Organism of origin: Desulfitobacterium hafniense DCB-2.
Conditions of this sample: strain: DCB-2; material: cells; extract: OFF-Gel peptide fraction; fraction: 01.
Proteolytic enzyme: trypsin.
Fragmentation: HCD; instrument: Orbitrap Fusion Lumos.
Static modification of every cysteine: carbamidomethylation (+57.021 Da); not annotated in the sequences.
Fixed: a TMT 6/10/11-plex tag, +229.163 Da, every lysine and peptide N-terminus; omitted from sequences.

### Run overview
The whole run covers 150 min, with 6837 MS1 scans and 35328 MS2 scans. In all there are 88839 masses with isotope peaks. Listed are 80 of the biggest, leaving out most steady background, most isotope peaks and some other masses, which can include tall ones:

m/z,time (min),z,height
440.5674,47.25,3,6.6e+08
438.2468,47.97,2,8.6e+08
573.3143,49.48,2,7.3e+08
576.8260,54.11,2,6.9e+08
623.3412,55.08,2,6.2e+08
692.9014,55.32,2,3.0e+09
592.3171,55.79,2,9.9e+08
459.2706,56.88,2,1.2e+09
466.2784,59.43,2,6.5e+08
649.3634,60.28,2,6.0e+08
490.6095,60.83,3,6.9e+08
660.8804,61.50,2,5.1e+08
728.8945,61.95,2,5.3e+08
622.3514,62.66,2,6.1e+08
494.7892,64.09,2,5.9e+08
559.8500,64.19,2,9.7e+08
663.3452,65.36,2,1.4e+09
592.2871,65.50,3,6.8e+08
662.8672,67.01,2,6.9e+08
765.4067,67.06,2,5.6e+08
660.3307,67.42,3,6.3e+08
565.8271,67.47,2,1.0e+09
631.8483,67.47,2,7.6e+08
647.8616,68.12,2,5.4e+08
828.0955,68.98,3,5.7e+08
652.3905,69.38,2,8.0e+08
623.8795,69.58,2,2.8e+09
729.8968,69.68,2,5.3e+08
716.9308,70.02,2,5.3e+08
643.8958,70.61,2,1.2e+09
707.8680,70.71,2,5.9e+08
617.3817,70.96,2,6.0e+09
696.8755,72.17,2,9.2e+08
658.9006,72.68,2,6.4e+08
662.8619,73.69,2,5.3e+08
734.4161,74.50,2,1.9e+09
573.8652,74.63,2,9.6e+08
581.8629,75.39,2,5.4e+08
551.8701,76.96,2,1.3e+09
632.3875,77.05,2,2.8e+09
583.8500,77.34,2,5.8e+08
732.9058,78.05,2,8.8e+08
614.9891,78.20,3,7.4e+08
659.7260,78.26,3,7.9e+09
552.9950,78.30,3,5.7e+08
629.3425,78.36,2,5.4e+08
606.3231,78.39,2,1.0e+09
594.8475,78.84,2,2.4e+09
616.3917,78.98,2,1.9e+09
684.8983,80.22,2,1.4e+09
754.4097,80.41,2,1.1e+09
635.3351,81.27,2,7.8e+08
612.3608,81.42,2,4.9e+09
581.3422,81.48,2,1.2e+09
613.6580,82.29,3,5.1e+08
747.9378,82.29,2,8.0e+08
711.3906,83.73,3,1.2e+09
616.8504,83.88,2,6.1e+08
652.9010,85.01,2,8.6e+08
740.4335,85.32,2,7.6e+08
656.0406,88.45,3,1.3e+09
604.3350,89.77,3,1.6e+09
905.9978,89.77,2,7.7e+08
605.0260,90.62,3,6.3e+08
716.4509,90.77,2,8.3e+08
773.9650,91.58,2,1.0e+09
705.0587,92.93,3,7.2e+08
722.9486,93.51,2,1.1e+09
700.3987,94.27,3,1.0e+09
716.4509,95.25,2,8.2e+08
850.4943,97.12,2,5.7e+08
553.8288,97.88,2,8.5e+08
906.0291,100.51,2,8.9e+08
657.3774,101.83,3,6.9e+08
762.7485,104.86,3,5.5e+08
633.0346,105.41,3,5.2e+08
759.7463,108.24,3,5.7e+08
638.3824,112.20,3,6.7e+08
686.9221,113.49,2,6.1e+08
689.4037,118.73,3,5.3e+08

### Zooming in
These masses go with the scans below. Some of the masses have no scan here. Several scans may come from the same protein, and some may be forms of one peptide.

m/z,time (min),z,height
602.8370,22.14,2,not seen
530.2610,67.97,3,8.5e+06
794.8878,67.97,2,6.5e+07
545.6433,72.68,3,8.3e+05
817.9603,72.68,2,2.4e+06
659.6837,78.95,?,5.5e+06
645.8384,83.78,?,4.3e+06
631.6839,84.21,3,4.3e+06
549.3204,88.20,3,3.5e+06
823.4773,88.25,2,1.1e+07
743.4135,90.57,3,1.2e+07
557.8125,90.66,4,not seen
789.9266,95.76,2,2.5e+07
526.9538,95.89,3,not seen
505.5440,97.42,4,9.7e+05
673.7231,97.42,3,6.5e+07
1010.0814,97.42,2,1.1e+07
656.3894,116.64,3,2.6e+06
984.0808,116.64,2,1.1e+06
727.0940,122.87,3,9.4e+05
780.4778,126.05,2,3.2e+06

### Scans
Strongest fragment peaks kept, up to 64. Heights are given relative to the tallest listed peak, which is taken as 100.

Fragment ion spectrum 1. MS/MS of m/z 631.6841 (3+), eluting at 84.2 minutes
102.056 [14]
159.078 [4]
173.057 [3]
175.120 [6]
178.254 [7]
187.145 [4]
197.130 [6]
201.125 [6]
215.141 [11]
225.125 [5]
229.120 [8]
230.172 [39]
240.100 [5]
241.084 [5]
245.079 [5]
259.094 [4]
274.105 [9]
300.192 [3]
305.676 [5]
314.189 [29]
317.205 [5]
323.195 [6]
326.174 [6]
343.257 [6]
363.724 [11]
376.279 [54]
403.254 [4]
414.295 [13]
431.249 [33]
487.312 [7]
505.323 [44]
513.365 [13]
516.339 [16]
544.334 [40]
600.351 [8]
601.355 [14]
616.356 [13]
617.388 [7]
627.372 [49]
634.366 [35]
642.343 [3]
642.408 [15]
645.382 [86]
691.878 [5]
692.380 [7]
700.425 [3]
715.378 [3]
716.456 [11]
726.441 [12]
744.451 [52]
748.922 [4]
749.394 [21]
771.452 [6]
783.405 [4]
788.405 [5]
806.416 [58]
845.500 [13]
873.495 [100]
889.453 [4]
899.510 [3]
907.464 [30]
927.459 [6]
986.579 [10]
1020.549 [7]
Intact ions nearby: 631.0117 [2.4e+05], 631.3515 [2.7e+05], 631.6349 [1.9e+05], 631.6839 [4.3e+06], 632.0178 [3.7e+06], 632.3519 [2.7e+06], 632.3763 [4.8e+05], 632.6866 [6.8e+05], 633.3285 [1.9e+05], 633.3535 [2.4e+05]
Matched peaks: y1 +K = 376.279, y2 +E = 505.323, y3 +E = 634.366, y4 +D = 749.394, y5 +G = 806.416, y6 +T = 907.464, y7 +L = 1020.549, b1 +S = 317.205, b2 +N = 431.249, b3 +L = 544.334, b4 +T = 645.382, b5 +V = 744.451, b6 +E = 873.495, b7 +L = 986.579, y2-18 = 487.312, y3-18 = 616.356, y5-18 = 788.405, y6-18 = 889.453, b4-18 = 627.372, b5-18 = 726.441, a2 = 403.254, a3 = 516.339, a4 = 617.388, a5 = 716.456, a6 = 845.500, internal TG = 159.078, internal GD = 173.057, internal LT-28 = 187.145, internal LT-18 = 197.130, internal TV = 201.125, internal LT = 215.141, internal VE = 229.120, internal EE-18 = 241.084, internal DE = 245.079, internal EE = 259.094, internal TGD = 274.105, imm(E) = 102.056, intact tag = 230.172
Top hit: SNLTVELTGDEEK
Posterior probability: 99%

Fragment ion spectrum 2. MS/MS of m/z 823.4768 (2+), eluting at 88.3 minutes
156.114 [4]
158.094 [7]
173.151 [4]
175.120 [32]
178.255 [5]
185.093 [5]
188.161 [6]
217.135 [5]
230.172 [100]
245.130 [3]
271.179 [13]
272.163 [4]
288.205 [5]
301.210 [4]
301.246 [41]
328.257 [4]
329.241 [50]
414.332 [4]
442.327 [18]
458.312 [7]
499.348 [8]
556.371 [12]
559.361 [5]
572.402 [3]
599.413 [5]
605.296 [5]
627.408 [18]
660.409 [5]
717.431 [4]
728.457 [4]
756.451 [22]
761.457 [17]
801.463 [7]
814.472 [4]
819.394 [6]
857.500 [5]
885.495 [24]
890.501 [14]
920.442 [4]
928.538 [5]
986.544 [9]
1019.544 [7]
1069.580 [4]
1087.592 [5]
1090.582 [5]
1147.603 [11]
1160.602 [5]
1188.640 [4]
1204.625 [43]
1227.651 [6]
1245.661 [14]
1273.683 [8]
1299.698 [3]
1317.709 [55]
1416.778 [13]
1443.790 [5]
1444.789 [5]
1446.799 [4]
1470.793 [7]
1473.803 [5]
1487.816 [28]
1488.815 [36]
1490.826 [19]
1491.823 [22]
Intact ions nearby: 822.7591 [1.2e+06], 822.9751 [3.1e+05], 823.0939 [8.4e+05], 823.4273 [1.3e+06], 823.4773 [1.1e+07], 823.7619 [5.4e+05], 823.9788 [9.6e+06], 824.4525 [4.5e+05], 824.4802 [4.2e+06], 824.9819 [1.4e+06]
Matched peaks: y1 +R = 175.120, y2 +L = 288.205, y4 +GI = 458.312, y5 +T = 559.361, y6 +T = 660.409, y7 +T = 761.457, y8 +E = 890.501, y9 +E = 1019.544, y10 +A = 1090.582, y11 +G = 1147.603, y12 +G = 1204.625, y13 +L = 1317.709, b1 +V = 329.241, b2 +L = 442.327, b3 +G = 499.348, b4 +G = 556.371, b5 +A = 627.408, b6 +E = 756.451, b7 +E = 885.495, b8 +T = 986.544, b9 +T = 1087.592, b10 +T = 1188.640, b11 +G = 1245.661, y1-17 = 158.094, y2-17 = 271.179, y13-18 = 1299.698, b9-18 = 1069.580, b11-18 = 1227.651, a1 = 301.246, a2 = 414.332, a5 = 599.413, a6 = 728.457, a7 = 857.500, parent-18^2+ = 814.472, internal TGI = 272.163, intact tag = 230.172
Top hit: VLGGAEETTTGILR
Posterior probability: 99%

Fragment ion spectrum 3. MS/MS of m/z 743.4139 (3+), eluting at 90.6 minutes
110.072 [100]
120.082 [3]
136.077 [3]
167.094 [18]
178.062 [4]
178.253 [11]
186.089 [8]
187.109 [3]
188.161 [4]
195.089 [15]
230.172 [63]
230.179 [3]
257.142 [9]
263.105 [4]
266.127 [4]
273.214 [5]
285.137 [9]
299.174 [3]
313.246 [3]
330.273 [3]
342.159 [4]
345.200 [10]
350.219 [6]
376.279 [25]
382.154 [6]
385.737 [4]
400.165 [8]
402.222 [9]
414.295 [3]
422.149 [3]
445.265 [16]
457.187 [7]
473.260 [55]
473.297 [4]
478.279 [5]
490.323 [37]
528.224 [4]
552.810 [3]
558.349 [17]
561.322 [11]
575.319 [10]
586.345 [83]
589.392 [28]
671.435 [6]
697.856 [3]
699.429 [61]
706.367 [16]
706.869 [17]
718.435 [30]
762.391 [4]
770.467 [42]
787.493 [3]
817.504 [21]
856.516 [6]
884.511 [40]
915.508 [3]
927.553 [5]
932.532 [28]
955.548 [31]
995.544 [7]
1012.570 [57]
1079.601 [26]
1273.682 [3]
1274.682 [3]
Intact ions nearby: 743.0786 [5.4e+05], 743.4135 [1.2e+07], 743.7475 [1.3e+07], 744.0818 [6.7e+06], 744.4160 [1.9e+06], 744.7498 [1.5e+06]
Matched peaks: y1 +K = 376.279, y2 +N = 490.323, y3 +V = 589.392, y4 +E = 718.435, y5 +V = 817.504, y6 +D = 932.532, y7 +F = 1079.601, y9 +GH = 1273.682, b1 +D = 345.200, b2 +G = 402.222, b3 +A = 473.260, b4 +I = 586.345, b5 +L = 699.429, b6 +A = 770.467, b7 +N = 884.511, b8 +A = 955.548, b9 +G = 1012.570, b10^2+ +H = 575.319, b12^2+ +FD = 706.367, y2-17 = 473.297, y6-17 = 915.508, b9-17 = 995.544, b12-17^2+ = 697.856, a3 = 445.265, a4 = 558.349, a5 = 671.435, a7 = 856.516, a8 = 927.553, internal GH-28 = 167.094, internal AN = 186.089, internal GH = 195.089, internal HF-28 = 257.142, internal FD = 263.105, internal AGH = 266.127, internal HF = 285.137, internal LAN = 299.174, internal GHF = 342.159, internal HFD = 400.165, internal GHFD = 457.187, imm(H) = 110.072, imm(F) = 120.082, intact tag = 230.172, b12^2+ isotope = 706.869, y9 isotope = 1274.682
Top hit: DGAILANAGHFDVEVNK
Posterior probability: 99%

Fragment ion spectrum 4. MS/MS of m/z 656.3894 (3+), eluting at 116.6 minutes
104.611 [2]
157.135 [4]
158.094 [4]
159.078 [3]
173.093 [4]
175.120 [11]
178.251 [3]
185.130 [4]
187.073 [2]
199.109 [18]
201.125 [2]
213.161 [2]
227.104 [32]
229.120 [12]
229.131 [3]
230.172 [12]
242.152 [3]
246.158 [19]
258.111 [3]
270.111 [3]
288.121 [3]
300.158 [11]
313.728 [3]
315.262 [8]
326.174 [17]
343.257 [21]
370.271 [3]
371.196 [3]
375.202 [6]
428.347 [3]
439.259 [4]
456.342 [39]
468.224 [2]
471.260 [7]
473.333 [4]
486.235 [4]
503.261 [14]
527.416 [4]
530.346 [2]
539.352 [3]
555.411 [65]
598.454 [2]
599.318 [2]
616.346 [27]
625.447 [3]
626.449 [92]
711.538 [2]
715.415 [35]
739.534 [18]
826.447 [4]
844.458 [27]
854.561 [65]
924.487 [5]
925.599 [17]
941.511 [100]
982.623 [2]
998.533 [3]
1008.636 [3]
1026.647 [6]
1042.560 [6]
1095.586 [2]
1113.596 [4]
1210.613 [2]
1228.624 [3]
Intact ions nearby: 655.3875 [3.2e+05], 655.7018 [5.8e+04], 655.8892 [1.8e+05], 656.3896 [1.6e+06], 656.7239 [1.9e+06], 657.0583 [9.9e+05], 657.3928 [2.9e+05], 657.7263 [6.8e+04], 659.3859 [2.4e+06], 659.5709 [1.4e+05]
Matched peaks: y1 +R = 175.120, y2 +A = 246.158, y3 +E = 375.202, y4 +Q = 503.261, y5 +L = 616.346, y6 +V = 715.415, y7 +E = 844.458, y8 +P = 941.511, y8^2+ = 471.260, y9 +T = 1042.560, y10 +A = 1113.596, y11 +D = 1228.624, b1 +I = 343.257, b2 +L = 456.342, b3 +V = 555.411, b4 +A = 626.449, b5 +L = 739.534, b6 +D = 854.561, b7 +A = 925.599, b8 +T = 1026.647, y1-17 = 158.094, y2-17 = 229.131, y4-17 = 486.235, y5-17 = 599.318, y7-18 = 826.447, y8-17 = 924.487, y10-18 = 1095.586, y11-18 = 1210.613, b8-18 = 1008.636, a1 = 315.262, a2 = 428.347, a3 = 527.416, a4 = 598.454, a5 = 711.538, internal AL-28 = 157.135, internal DA-28 = 159.078, internal AT = 173.093, internal AL = 185.130, internal DA = 187.073, internal TP = 199.109, internal LD-28 = 201.125, internal LV = 213.161, internal PE = 227.104, internal LD = 229.120, internal LQ = 242.152, internal QE = 258.111, internal DAT-18 = 270.111, internal DAT = 288.121, internal ALD = 300.158, internal PEV = 326.174, internal LQE = 371.196, internal PEVL = 439.259, intact tag = 230.172
Top hit: ILVALDATPEVLQEAR
Posterior probability: 99%

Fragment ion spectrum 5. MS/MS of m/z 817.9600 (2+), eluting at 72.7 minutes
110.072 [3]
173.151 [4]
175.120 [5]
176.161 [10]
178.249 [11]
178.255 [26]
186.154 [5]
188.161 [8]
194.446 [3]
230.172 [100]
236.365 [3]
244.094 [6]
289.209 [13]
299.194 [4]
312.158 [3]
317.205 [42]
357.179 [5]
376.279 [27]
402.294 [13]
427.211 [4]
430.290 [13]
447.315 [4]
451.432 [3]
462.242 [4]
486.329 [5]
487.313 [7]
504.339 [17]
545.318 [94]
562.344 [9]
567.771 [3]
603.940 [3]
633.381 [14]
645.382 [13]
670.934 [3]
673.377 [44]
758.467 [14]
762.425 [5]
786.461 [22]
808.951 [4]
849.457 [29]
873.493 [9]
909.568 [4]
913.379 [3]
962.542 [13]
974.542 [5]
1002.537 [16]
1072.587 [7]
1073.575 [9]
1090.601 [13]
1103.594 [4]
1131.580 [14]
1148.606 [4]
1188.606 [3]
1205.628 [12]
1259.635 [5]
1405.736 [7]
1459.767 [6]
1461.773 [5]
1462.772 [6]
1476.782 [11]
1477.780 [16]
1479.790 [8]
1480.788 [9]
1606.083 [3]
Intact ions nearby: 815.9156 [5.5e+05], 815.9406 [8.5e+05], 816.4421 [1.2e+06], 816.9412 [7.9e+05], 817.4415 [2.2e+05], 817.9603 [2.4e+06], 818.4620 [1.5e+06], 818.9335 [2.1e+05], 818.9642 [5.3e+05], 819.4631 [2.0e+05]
Matched peaks: y1 +K = 376.279, y2 +Q = 504.339, y3 +E = 633.381, y4 +E = 762.425, y5 +S = 849.457, y6 +L = 962.542, y7 +Q = 1090.601, y8 +D = 1205.628, b1 +S = 317.205, b2 +I = 430.290, b3 +D = 545.318, b4 +Q = 673.377, b5 +L = 786.461, b6 +S = 873.493, b7 +E = 1002.537, b8 +E = 1131.580, b9 +Q = 1259.635, y2-18 = 486.329, y2-17 = 487.313, y7-18 = 1072.587, y7-17 = 1073.575, y8-17 = 1188.606, a1 = 289.209, a2 = 402.294, a4 = 645.382, a5 = 758.467, a7 = 974.542, parent-18^2+ = 808.951, internal DQ = 244.094, internal IDQ = 357.179, intact tag = 230.172
Top hit: SIDQLSEEQK
Posterior probability: 99%

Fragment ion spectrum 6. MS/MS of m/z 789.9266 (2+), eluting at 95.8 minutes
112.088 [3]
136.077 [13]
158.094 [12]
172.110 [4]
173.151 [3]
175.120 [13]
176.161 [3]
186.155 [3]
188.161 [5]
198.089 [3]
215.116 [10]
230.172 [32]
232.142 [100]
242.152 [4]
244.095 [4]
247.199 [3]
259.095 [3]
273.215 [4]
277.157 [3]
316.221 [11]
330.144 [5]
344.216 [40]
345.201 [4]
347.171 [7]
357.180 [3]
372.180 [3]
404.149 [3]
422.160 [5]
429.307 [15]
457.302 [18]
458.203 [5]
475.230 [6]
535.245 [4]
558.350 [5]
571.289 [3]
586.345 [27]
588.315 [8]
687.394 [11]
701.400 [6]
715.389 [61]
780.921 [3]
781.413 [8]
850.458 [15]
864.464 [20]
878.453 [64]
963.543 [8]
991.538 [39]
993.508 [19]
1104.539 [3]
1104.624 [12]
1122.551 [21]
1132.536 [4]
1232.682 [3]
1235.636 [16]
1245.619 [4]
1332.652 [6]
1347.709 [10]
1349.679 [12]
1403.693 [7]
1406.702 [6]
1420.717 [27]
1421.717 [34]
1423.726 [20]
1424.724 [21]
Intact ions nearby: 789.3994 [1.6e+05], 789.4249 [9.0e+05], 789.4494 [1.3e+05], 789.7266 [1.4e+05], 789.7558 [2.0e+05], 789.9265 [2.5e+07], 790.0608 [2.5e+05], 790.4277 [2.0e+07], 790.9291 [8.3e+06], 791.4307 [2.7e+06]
Matched peaks: y1 +R = 175.120, y2 +G = 232.142, y3 +D = 347.171, y4 +Q = 475.230, y5 +L = 588.315, y6 +L = 701.400, y7 +Y = 864.464, y8 +E = 993.508, y9 +E = 1122.551, y10 +I = 1235.636, b1 +N = 344.216, b2 +I = 457.302, b3 +E = 586.345, b4 +E = 715.389, b5 +Y = 878.453, b6 +L = 991.538, b7 +L = 1104.624, b8 +Q = 1232.682, b9 +D = 1347.709, y1-17 = 158.094, y2-17 = 215.116, y3-17 = 330.144, y4-17 = 458.203, y5-17 = 571.289, y9-18 = 1104.539, a1 = 316.221, a2 = 429.307, a3 = 558.350, a4 = 687.394, a5 = 850.458, a6 = 963.543, parent-18^2+ = 780.921, parent-17^2+ = 781.413, internal LQ = 242.152, internal QD = 244.095, internal EE = 259.095, internal YL = 277.157, internal LQD = 357.180, internal IEE = 372.180, internal EEY-18 = 404.149, internal EEY = 422.160, internal IEEY = 535.245, imm(R-17) = 112.088, imm(Y) = 136.077, intact tag = 230.172
Top hit: NIEEYLLQDGR
Posterior probability: 99%

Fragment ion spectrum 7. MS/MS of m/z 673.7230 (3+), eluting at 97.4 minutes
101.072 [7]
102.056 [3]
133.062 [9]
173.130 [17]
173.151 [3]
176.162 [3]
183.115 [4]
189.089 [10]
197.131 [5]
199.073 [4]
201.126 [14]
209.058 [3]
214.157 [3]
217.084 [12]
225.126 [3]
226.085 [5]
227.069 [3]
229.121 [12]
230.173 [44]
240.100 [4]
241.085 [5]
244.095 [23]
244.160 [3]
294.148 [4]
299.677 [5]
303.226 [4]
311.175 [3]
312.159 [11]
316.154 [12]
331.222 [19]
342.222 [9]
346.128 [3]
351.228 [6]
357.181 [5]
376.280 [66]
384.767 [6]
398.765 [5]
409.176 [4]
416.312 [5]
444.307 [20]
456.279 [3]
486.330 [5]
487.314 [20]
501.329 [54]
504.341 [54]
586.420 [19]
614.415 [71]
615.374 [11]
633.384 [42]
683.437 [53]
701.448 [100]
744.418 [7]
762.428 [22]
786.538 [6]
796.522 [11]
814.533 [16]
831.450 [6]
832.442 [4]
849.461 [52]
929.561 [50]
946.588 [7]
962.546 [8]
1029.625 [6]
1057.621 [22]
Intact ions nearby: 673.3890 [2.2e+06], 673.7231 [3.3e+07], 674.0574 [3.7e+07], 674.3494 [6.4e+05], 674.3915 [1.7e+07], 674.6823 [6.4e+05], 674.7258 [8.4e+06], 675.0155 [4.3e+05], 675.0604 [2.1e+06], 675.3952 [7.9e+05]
Compared with scan 5, this peptide measures about 384.24 Da heavier. The peaks in common include that scan's y1, y2, y3, y4, y5 and y6. Shifted by that mass: scan 5's b1 to 701.448 (b5 here), b2 to 814.533 (b6 here), b3 to 929.561 (b7 here), b4 to 1057.621 (b8 here).
Matched peaks: y1 +K = 376.280, y2 +Q = 504.341, y3 +E = 633.384, y4 +E = 762.428, y5 +S = 849.461, y6 +L = 962.546, b1 +T = 331.222, b2 +L = 444.307, b3 +G = 501.329, b4 +L = 614.415, b5 +S = 701.448, b6 +I = 814.533, b7 +D = 929.561, b8 +Q = 1057.621, y2-18 = 486.330, y2-17 = 487.314, y2-17^2+ = 244.160, y3-18 = 615.374, y4-18 = 744.418, y5-18 = 831.450, y5-17 = 832.442, b5-18 = 683.437, b6-18 = 796.522, a1 = 303.226, a2 = 416.312, a4 = 586.420, a6 = 786.538, a8 = 1029.625, internal LS-28 = 173.130, internal LS-18 = 183.115, internal SE-28 = 189.089, internal SE-18 = 199.073, internal LS = 201.126, internal SE = 217.084, internal ID = 229.121, internal DQ = 244.095, internal SID = 316.154, internal SEE = 346.128, internal IDQ = 357.181, imm(Q) = 101.072, imm(E) = 102.056, intact tag = 230.173
Top hit: TLGLSIDQLSEEQK
Posterior probability: 99%

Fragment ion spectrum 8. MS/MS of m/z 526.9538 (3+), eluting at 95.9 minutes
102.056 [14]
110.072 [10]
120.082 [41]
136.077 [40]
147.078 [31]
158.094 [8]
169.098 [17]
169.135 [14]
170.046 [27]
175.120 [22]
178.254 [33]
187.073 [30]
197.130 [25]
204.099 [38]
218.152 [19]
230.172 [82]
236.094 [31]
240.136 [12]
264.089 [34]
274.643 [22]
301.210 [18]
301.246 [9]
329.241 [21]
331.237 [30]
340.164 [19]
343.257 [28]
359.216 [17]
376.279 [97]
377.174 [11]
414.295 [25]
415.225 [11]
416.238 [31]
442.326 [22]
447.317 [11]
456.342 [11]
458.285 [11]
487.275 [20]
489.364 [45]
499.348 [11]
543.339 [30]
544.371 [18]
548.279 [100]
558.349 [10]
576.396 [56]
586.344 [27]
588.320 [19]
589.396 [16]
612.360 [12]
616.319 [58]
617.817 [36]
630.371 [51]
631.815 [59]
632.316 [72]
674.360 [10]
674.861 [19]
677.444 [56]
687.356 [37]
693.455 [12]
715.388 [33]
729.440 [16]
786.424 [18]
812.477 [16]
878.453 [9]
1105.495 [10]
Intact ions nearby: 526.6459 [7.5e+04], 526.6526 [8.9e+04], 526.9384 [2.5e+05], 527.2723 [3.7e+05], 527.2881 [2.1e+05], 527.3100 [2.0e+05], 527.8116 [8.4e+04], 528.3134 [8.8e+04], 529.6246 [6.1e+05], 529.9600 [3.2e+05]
The same neutral mass as scan 6, at another charge and at about the same time. Shared peaks include scan 6's b3, b4, b5, y1 and y5.
Matched peaks: y1 +R = 175.120, y5 = 588.320, b3 +NIE = 586.344, b4 +E = 715.388, b5 +Y = 878.453, y1-17 = 158.094, a3 = 558.349, imm(E) = 102.056, imm(Y) = 136.077, intact tag = 230.172
Top hit: NIEEYLLQDGR
Posterior probability: 85%

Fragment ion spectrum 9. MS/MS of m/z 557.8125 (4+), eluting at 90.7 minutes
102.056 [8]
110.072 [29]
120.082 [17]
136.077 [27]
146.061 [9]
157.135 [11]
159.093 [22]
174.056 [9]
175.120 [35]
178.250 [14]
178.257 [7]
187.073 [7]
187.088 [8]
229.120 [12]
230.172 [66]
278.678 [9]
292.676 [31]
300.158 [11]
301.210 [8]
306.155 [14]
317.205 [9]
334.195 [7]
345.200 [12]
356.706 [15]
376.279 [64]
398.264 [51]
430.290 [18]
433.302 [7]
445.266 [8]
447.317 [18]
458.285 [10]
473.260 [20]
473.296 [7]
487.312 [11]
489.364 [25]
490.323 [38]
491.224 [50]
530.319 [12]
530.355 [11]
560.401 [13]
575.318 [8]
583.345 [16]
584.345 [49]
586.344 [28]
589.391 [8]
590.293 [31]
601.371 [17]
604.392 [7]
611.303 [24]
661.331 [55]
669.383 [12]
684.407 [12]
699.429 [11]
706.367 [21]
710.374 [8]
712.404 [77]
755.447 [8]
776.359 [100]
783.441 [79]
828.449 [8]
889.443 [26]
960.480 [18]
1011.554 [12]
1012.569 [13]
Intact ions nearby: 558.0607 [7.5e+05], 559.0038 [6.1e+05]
The same neutral mass as scan 3, at another charge and at about the same time. The peaks in common include that scan's b4, b5, b9, b10^2+, b12^2+, y1, y2 and y3.
Matched peaks: y1 +K = 376.279, y2 +N = 490.323, y3 +V = 589.391, b1 +D = 345.200, b3 +GA = 473.260, b4 +I = 586.344, b5 +L = 699.429, b9 = 1012.569, b10^2+ +H = 575.318, b12^2+ +FD = 706.367, y2-17 = 473.296, a1 = 317.205, a3 = 445.266, imm(E) = 102.056, imm(H) = 110.072, imm(F) = 120.082, intact tag = 230.172
Top hit: DGAILANAGHFDVEVNK
Posterior probability: 99%

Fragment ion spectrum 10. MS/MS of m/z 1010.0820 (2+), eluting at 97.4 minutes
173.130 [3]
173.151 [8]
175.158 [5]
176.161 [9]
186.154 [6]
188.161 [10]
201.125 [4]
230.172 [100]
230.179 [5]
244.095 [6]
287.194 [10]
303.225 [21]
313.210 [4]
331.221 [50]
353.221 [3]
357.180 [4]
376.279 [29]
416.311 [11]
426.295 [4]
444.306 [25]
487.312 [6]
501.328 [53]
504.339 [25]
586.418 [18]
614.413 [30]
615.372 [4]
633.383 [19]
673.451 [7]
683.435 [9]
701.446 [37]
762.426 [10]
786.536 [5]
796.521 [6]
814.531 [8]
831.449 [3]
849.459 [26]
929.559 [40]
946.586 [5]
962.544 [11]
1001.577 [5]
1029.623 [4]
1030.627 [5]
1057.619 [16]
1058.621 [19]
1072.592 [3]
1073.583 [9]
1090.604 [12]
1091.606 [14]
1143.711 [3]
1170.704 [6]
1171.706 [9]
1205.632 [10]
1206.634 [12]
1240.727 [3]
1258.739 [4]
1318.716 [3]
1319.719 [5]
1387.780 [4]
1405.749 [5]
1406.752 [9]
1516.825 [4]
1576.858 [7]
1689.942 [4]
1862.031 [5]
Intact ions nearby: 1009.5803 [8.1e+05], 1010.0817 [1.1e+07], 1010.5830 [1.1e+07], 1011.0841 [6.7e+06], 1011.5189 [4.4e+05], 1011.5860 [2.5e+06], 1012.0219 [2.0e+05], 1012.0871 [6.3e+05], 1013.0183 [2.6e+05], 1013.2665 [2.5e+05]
Same neutral mass as scan 7, in a different charge state and at about the same time. Recurring here: that scan's b7, b8, y1, y2, y3, y4, y5 and y6.
Matched peaks: y1 +K = 376.279, y2 +Q = 504.339, y3 +E = 633.383, y4 +E = 762.426, y5 +S = 849.459, y6 +L = 962.544, y7 +Q = 1090.604, y8 +D = 1205.632, y9 +I = 1318.716, y10 +S = 1405.749, b1 +T = 331.221, b2 +L = 444.306, b3 +G = 501.328, b4 +L = 614.413, b5 +S = 701.446, b6 +I = 814.531, b7 +D = 929.559, b8 +Q = 1057.619, b9 +L = 1170.704, y2-17 = 487.312, y3-18 = 615.372, y5-18 = 831.449, y7-18 = 1072.592, y7-17 = 1073.583, b2-18 = 426.295, b5-18 = 683.435, b6-18 = 796.521, a1 = 303.225, a2 = 416.311, a4 = 586.418, a5 = 673.451, a6 = 786.536, a8 = 1029.623, parent-17^2+ = 1001.577, internal LS-28 = 173.130, internal LS = 201.125, internal DQ = 244.095, internal IDQ = 357.180, intact tag = 230.172, a8 isotope = 1030.627, b8 isotope = 1058.621, y7 isotope = 1091.606, b9 isotope = 1171.706, y8 isotope = 1206.634, y9 isotope = 1319.719, y10 isotope = 1406.752
Top hit: TLGLSIDQLSEEQK
Posterior probability: 99%

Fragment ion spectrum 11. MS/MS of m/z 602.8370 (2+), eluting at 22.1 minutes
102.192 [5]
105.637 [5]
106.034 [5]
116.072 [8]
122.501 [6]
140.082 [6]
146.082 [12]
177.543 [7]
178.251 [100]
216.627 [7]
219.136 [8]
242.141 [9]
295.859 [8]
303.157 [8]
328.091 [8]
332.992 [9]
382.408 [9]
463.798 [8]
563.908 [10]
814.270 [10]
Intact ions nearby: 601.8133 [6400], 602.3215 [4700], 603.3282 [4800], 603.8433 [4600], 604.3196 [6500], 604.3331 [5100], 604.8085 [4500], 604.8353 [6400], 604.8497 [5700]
Matched peaks: no ion series assigned
Top hit: unassigned

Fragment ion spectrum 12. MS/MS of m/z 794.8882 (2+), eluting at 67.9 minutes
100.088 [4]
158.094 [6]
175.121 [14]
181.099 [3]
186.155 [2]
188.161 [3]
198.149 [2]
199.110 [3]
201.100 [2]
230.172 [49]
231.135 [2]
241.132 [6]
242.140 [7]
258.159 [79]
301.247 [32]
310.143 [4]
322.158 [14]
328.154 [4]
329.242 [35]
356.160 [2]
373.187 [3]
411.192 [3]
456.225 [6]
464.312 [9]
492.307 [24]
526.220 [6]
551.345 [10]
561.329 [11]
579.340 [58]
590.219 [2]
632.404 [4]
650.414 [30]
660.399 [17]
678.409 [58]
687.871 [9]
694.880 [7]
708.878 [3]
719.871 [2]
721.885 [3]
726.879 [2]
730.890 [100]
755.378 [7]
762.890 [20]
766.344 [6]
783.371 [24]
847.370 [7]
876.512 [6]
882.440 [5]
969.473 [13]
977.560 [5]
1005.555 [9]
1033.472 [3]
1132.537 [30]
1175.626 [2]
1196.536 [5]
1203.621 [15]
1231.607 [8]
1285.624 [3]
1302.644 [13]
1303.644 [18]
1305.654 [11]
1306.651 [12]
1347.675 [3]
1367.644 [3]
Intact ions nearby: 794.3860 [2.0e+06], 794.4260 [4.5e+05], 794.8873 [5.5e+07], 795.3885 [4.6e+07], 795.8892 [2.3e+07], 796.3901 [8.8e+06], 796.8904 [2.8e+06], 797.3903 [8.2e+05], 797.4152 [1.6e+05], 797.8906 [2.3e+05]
Matched peaks: y1 +R = 175.121, y2 +M(ox) = 322.158, b1 +V = 329.242, b2 +Y = 492.307, b3 +S = 579.340, b4 +V = 678.409, b6 +PT = 876.512, b7 +E = 1005.555, y1-17 = 158.094, y2-64 = 258.159, y3-64 = 373.187, y7-64 = 847.370, y9-64 = 1033.472, y10-64 = 1196.536, b3-18 = 561.329, b4-18 = 660.399, b9-64 = 1203.621, a1 = 301.247, a2 = 464.312, a3 = 551.345, a4 = 650.414, a7 = 977.560, parent-64^2+ = 762.890, internal PTE-18 = 310.143, internal PTE = 328.154, internal PTEM(ox)D = 590.219, intact tag = 230.172
Top hit: VYSVPTEM(ox)DM(ox)R
Posterior probability: 99%

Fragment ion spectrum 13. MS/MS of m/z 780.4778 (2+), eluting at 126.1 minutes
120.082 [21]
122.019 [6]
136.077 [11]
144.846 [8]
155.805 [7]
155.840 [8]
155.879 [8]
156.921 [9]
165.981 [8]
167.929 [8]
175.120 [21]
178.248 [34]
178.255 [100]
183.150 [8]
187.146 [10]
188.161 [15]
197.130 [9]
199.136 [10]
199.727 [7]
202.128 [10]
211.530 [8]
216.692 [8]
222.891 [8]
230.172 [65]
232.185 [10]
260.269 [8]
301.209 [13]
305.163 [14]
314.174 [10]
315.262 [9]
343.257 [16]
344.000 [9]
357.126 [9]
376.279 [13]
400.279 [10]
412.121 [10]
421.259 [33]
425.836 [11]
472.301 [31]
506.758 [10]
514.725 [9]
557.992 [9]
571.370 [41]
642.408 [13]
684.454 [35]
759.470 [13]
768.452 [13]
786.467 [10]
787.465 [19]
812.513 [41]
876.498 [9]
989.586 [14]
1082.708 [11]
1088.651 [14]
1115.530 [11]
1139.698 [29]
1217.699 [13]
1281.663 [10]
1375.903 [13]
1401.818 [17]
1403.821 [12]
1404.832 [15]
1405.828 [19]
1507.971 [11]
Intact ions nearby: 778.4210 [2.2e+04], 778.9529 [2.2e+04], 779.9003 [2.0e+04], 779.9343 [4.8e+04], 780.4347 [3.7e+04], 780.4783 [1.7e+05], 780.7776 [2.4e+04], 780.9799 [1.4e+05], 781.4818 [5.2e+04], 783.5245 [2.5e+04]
Matched peaks: y1 +R = 175.120, y3 +VF = 421.259, y7 = 876.498, y8 +L = 989.586, y9 +V = 1088.651, y10 +E = 1217.699, b1 +L = 343.257, b2 +E = 472.301, b3 +V = 571.370, b4 +L = 684.454, b5 +Q = 812.513, b8 +IVD = 1139.698, y2-17 = 305.163, a1 = 315.262, internal VDV = 314.174, imm(F) = 120.082, intact tag = 230.172
Top hit: LEVLQIVDVFR
Posterior probability: 99%

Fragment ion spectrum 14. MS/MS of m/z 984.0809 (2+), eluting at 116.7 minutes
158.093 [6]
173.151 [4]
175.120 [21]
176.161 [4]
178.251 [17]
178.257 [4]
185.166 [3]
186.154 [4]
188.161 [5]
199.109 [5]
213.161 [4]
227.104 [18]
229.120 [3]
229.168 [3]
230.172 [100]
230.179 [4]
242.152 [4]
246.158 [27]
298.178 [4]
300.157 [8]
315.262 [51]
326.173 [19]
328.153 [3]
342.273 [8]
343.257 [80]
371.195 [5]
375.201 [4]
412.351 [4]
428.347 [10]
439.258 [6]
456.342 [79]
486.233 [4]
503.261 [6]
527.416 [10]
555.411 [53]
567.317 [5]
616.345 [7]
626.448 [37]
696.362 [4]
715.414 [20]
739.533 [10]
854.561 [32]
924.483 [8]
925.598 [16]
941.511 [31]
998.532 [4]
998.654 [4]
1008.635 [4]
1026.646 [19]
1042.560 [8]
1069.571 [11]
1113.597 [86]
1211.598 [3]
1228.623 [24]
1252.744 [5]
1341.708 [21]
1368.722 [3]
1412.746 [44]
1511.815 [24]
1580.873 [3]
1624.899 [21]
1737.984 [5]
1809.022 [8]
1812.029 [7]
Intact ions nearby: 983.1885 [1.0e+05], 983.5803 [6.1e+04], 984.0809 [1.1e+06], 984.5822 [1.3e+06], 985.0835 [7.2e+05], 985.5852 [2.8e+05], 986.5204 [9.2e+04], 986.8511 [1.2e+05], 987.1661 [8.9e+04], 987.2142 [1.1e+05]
The same neutral mass as scan 4, in a different charge state and at about the same time. Shared peaks include that scan's y3, y4, y5, y6, y8, y9, y10 and y11.
Matched peaks: y1 +R = 175.120, y2 +A = 246.158, y3 +E = 375.201, y4 +Q = 503.261, y5 +L = 616.345, y6 +V = 715.414, y8 +PE = 941.511, y9 +T = 1042.560, y10 +A = 1113.597, y11 +D = 1228.623, y12 +L = 1341.708, y13 +A = 1412.746, y14 +V = 1511.815, y15 +L = 1624.899, b1 +I = 343.257, b2 +L = 456.342, b3 +V = 555.411, b4 +A = 626.448, b5 +L = 739.533, b6 +D = 854.561, b7 +A = 925.598, b8 +T = 1026.646, b10 +PE = 1252.744, y1-17 = 158.093, y4-17 = 486.233, y8-17 = 924.483, y11-17 = 1211.598, b8-18 = 1008.635, a1 = 315.262, a2 = 428.347, a3 = 527.416, a8 = 998.654, internal LV-28 = 185.166, internal TP = 199.109, internal LV = 213.161, internal PE = 227.104, internal LD = 229.120, internal LQ = 242.152, internal ALD = 300.157, internal PEV = 326.173, internal TPE = 328.153, internal LQE = 371.195, internal PEVL = 439.258, internal PEVLQ = 567.317, internal PEVLQE = 696.362, intact tag = 230.172
Top hit: ILVALDATPEVLQEAR
Posterior probability: 99%

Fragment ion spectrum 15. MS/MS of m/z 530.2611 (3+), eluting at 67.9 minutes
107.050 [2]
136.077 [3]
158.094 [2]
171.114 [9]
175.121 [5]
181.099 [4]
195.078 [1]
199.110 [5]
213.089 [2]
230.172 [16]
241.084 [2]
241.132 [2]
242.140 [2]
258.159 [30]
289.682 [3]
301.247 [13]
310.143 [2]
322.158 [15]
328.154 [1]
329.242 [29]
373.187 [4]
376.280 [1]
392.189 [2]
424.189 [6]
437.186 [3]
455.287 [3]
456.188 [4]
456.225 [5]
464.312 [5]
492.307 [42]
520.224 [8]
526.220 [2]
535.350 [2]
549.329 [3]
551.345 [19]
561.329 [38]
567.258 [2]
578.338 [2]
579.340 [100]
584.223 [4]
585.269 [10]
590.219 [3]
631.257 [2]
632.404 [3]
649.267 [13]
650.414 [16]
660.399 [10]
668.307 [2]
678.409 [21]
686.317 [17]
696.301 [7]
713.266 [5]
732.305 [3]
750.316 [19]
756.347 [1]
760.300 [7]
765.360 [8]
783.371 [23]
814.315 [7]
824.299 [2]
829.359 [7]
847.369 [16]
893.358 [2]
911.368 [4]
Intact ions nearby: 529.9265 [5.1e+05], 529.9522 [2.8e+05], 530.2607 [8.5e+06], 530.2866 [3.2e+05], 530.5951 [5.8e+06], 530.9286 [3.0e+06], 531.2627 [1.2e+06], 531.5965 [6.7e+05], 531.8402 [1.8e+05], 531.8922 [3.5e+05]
The same neutral mass as scan 12, in a different charge state and at about the same time. Shared peaks include scan 12's b1, b2, b3, b4, y1 and y2.
Matched peaks: y1 +R = 175.121, y2 +M(ox) = 322.158, y3 +D = 437.186, y4 +M(ox) = 584.223, y5 +E = 713.266, y6 +T = 814.315, y7 +P = 911.368, y7^2+ = 456.188, b1 +V = 329.242, b2 +Y = 492.307, b3 +S = 579.340, b4 +V = 678.409, y1-17 = 158.094, y2-64 = 258.159, y3-64 = 373.187, y4-64 = 520.224, y5-64 = 649.267, y6-64 = 750.316, y7-64 = 847.369, y7-18 = 893.358, y7-64^2+ = 424.189, b3-18 = 561.329, b4-18 = 660.399, a1 = 301.247, a2 = 464.312, a3 = 551.345, a4 = 650.414, internal PT-28 = 171.114, internal PT-18 = 181.099, internal PT = 199.110, internal PTE-18 = 310.143, internal PTE = 328.154, internal PTEM(ox)D = 590.219, imm(Y) = 136.077, intact tag = 230.172
Top hit: VYSVPTEM(ox)DM(ox)R
Posterior probability: 99%

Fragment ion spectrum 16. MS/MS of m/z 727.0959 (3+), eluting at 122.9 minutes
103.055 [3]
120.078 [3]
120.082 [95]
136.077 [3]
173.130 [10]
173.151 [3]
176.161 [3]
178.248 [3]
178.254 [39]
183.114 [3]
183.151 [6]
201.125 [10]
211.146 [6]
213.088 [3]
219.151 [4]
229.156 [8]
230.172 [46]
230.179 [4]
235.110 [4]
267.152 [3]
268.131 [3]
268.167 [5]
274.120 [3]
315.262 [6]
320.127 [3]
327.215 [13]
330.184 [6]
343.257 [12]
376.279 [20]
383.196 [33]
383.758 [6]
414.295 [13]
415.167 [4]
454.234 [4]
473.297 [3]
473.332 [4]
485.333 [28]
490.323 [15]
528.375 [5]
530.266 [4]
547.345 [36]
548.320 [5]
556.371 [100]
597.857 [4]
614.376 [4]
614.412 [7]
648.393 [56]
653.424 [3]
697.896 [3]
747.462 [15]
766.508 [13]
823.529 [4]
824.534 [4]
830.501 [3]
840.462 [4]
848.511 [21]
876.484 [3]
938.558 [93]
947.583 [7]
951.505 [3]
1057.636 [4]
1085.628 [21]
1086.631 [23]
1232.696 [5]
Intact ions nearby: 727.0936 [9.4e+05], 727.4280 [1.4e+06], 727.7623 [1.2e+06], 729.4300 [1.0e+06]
Matched peaks: y1 +K = 376.279, y2 +N = 490.323, y3 +G = 547.345, y4 +T = 648.393, y5 +V = 747.462, y6 +T = 848.511, y7 +V = 947.583, b1 +L = 343.257, b2 +A = 414.295, b3 +A = 485.333, b4 +A = 556.371, b5 +P = 653.424, b6 +L = 766.508, b7 +G = 823.529, b8 +D = 938.558, b9 +F = 1085.628, b10 +F = 1232.696, y2-17 = 473.297, y6-18 = 830.501, a1 = 315.262, a4 = 528.375, a9 = 1057.636, internal VT-28 = 173.130, internal VT-18 = 183.114, internal PL-28 = 183.151, internal VT = 201.125, internal PL = 211.146, internal PLG = 268.167, internal GDF = 320.127, internal PLGD = 383.196, internal PLGDF = 530.266, imm(F) = 120.082, intact tag = 230.172, b7 isotope = 824.534, b9 isotope = 1086.631
Top hit: LAAAPLGDFFVTVTGNK
Posterior probability: 99%

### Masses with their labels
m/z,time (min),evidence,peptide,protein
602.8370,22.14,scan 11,unassigned,-
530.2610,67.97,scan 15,VYSVPTEM(ox)DM(ox)R,ahcY
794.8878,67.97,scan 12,VYSVPTEM(ox)DM(ox)R,ahcY
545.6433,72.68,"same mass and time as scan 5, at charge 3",SIDQLSEEQK,ahcY
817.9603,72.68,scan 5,SIDQLSEEQK,ahcY
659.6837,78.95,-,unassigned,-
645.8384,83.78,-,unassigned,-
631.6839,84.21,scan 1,SNLTVELTGDEEK,Acetolactate synthase small subunit (B8FU97)
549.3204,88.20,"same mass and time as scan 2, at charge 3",VLGGAEETTTGILR,ahcY
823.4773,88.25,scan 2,VLGGAEETTTGILR,ahcY
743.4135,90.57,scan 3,DGAILANAGHFDVEVNK,ahcY
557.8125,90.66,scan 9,DGAILANAGHFDVEVNK,ahcY
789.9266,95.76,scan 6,NIEEYLLQDGR,ahcY
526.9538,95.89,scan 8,NIEEYLLQDGR,ahcY
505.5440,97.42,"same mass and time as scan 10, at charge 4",TLGLSIDQLSEEQK,ahcY
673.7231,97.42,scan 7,TLGLSIDQLSEEQK,ahcY
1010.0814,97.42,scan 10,TLGLSIDQLSEEQK,ahcY
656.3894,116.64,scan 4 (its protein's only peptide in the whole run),ILVALDATPEVLQEAR,GTP cyclohydrolase 1 type 2 homolog (B8FTX9) (rests on one peptide)
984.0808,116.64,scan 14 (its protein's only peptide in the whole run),ILVALDATPEVLQEAR,GTP cyclohydrolase 1 type 2 homolog (B8FTX9) (rests on one peptide)
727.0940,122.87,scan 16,LAAAPLGDFFVTVTGNK,ahcY
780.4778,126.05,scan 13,LEVLQIVDVFR,Acetolactate synthase small subunit (B8FU97)

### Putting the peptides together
- Scans 1 and 13: 2 peptides of Acetolactate synthase small subunit (Dhaf_2483, B8FU97). These scans cover residues 99-109 and 118-130 of its 159 residues.
- Scans 2, 3, 5, 6, 7, 8, 9, 10, 12, 15 and 16: 7 peptides of Adenosylhomocysteinase (ahcY, B8G010). These scans cover residues 155-168, 268-284, 297-313, 329-339, 388-398 and 406-419 of its 428 residues.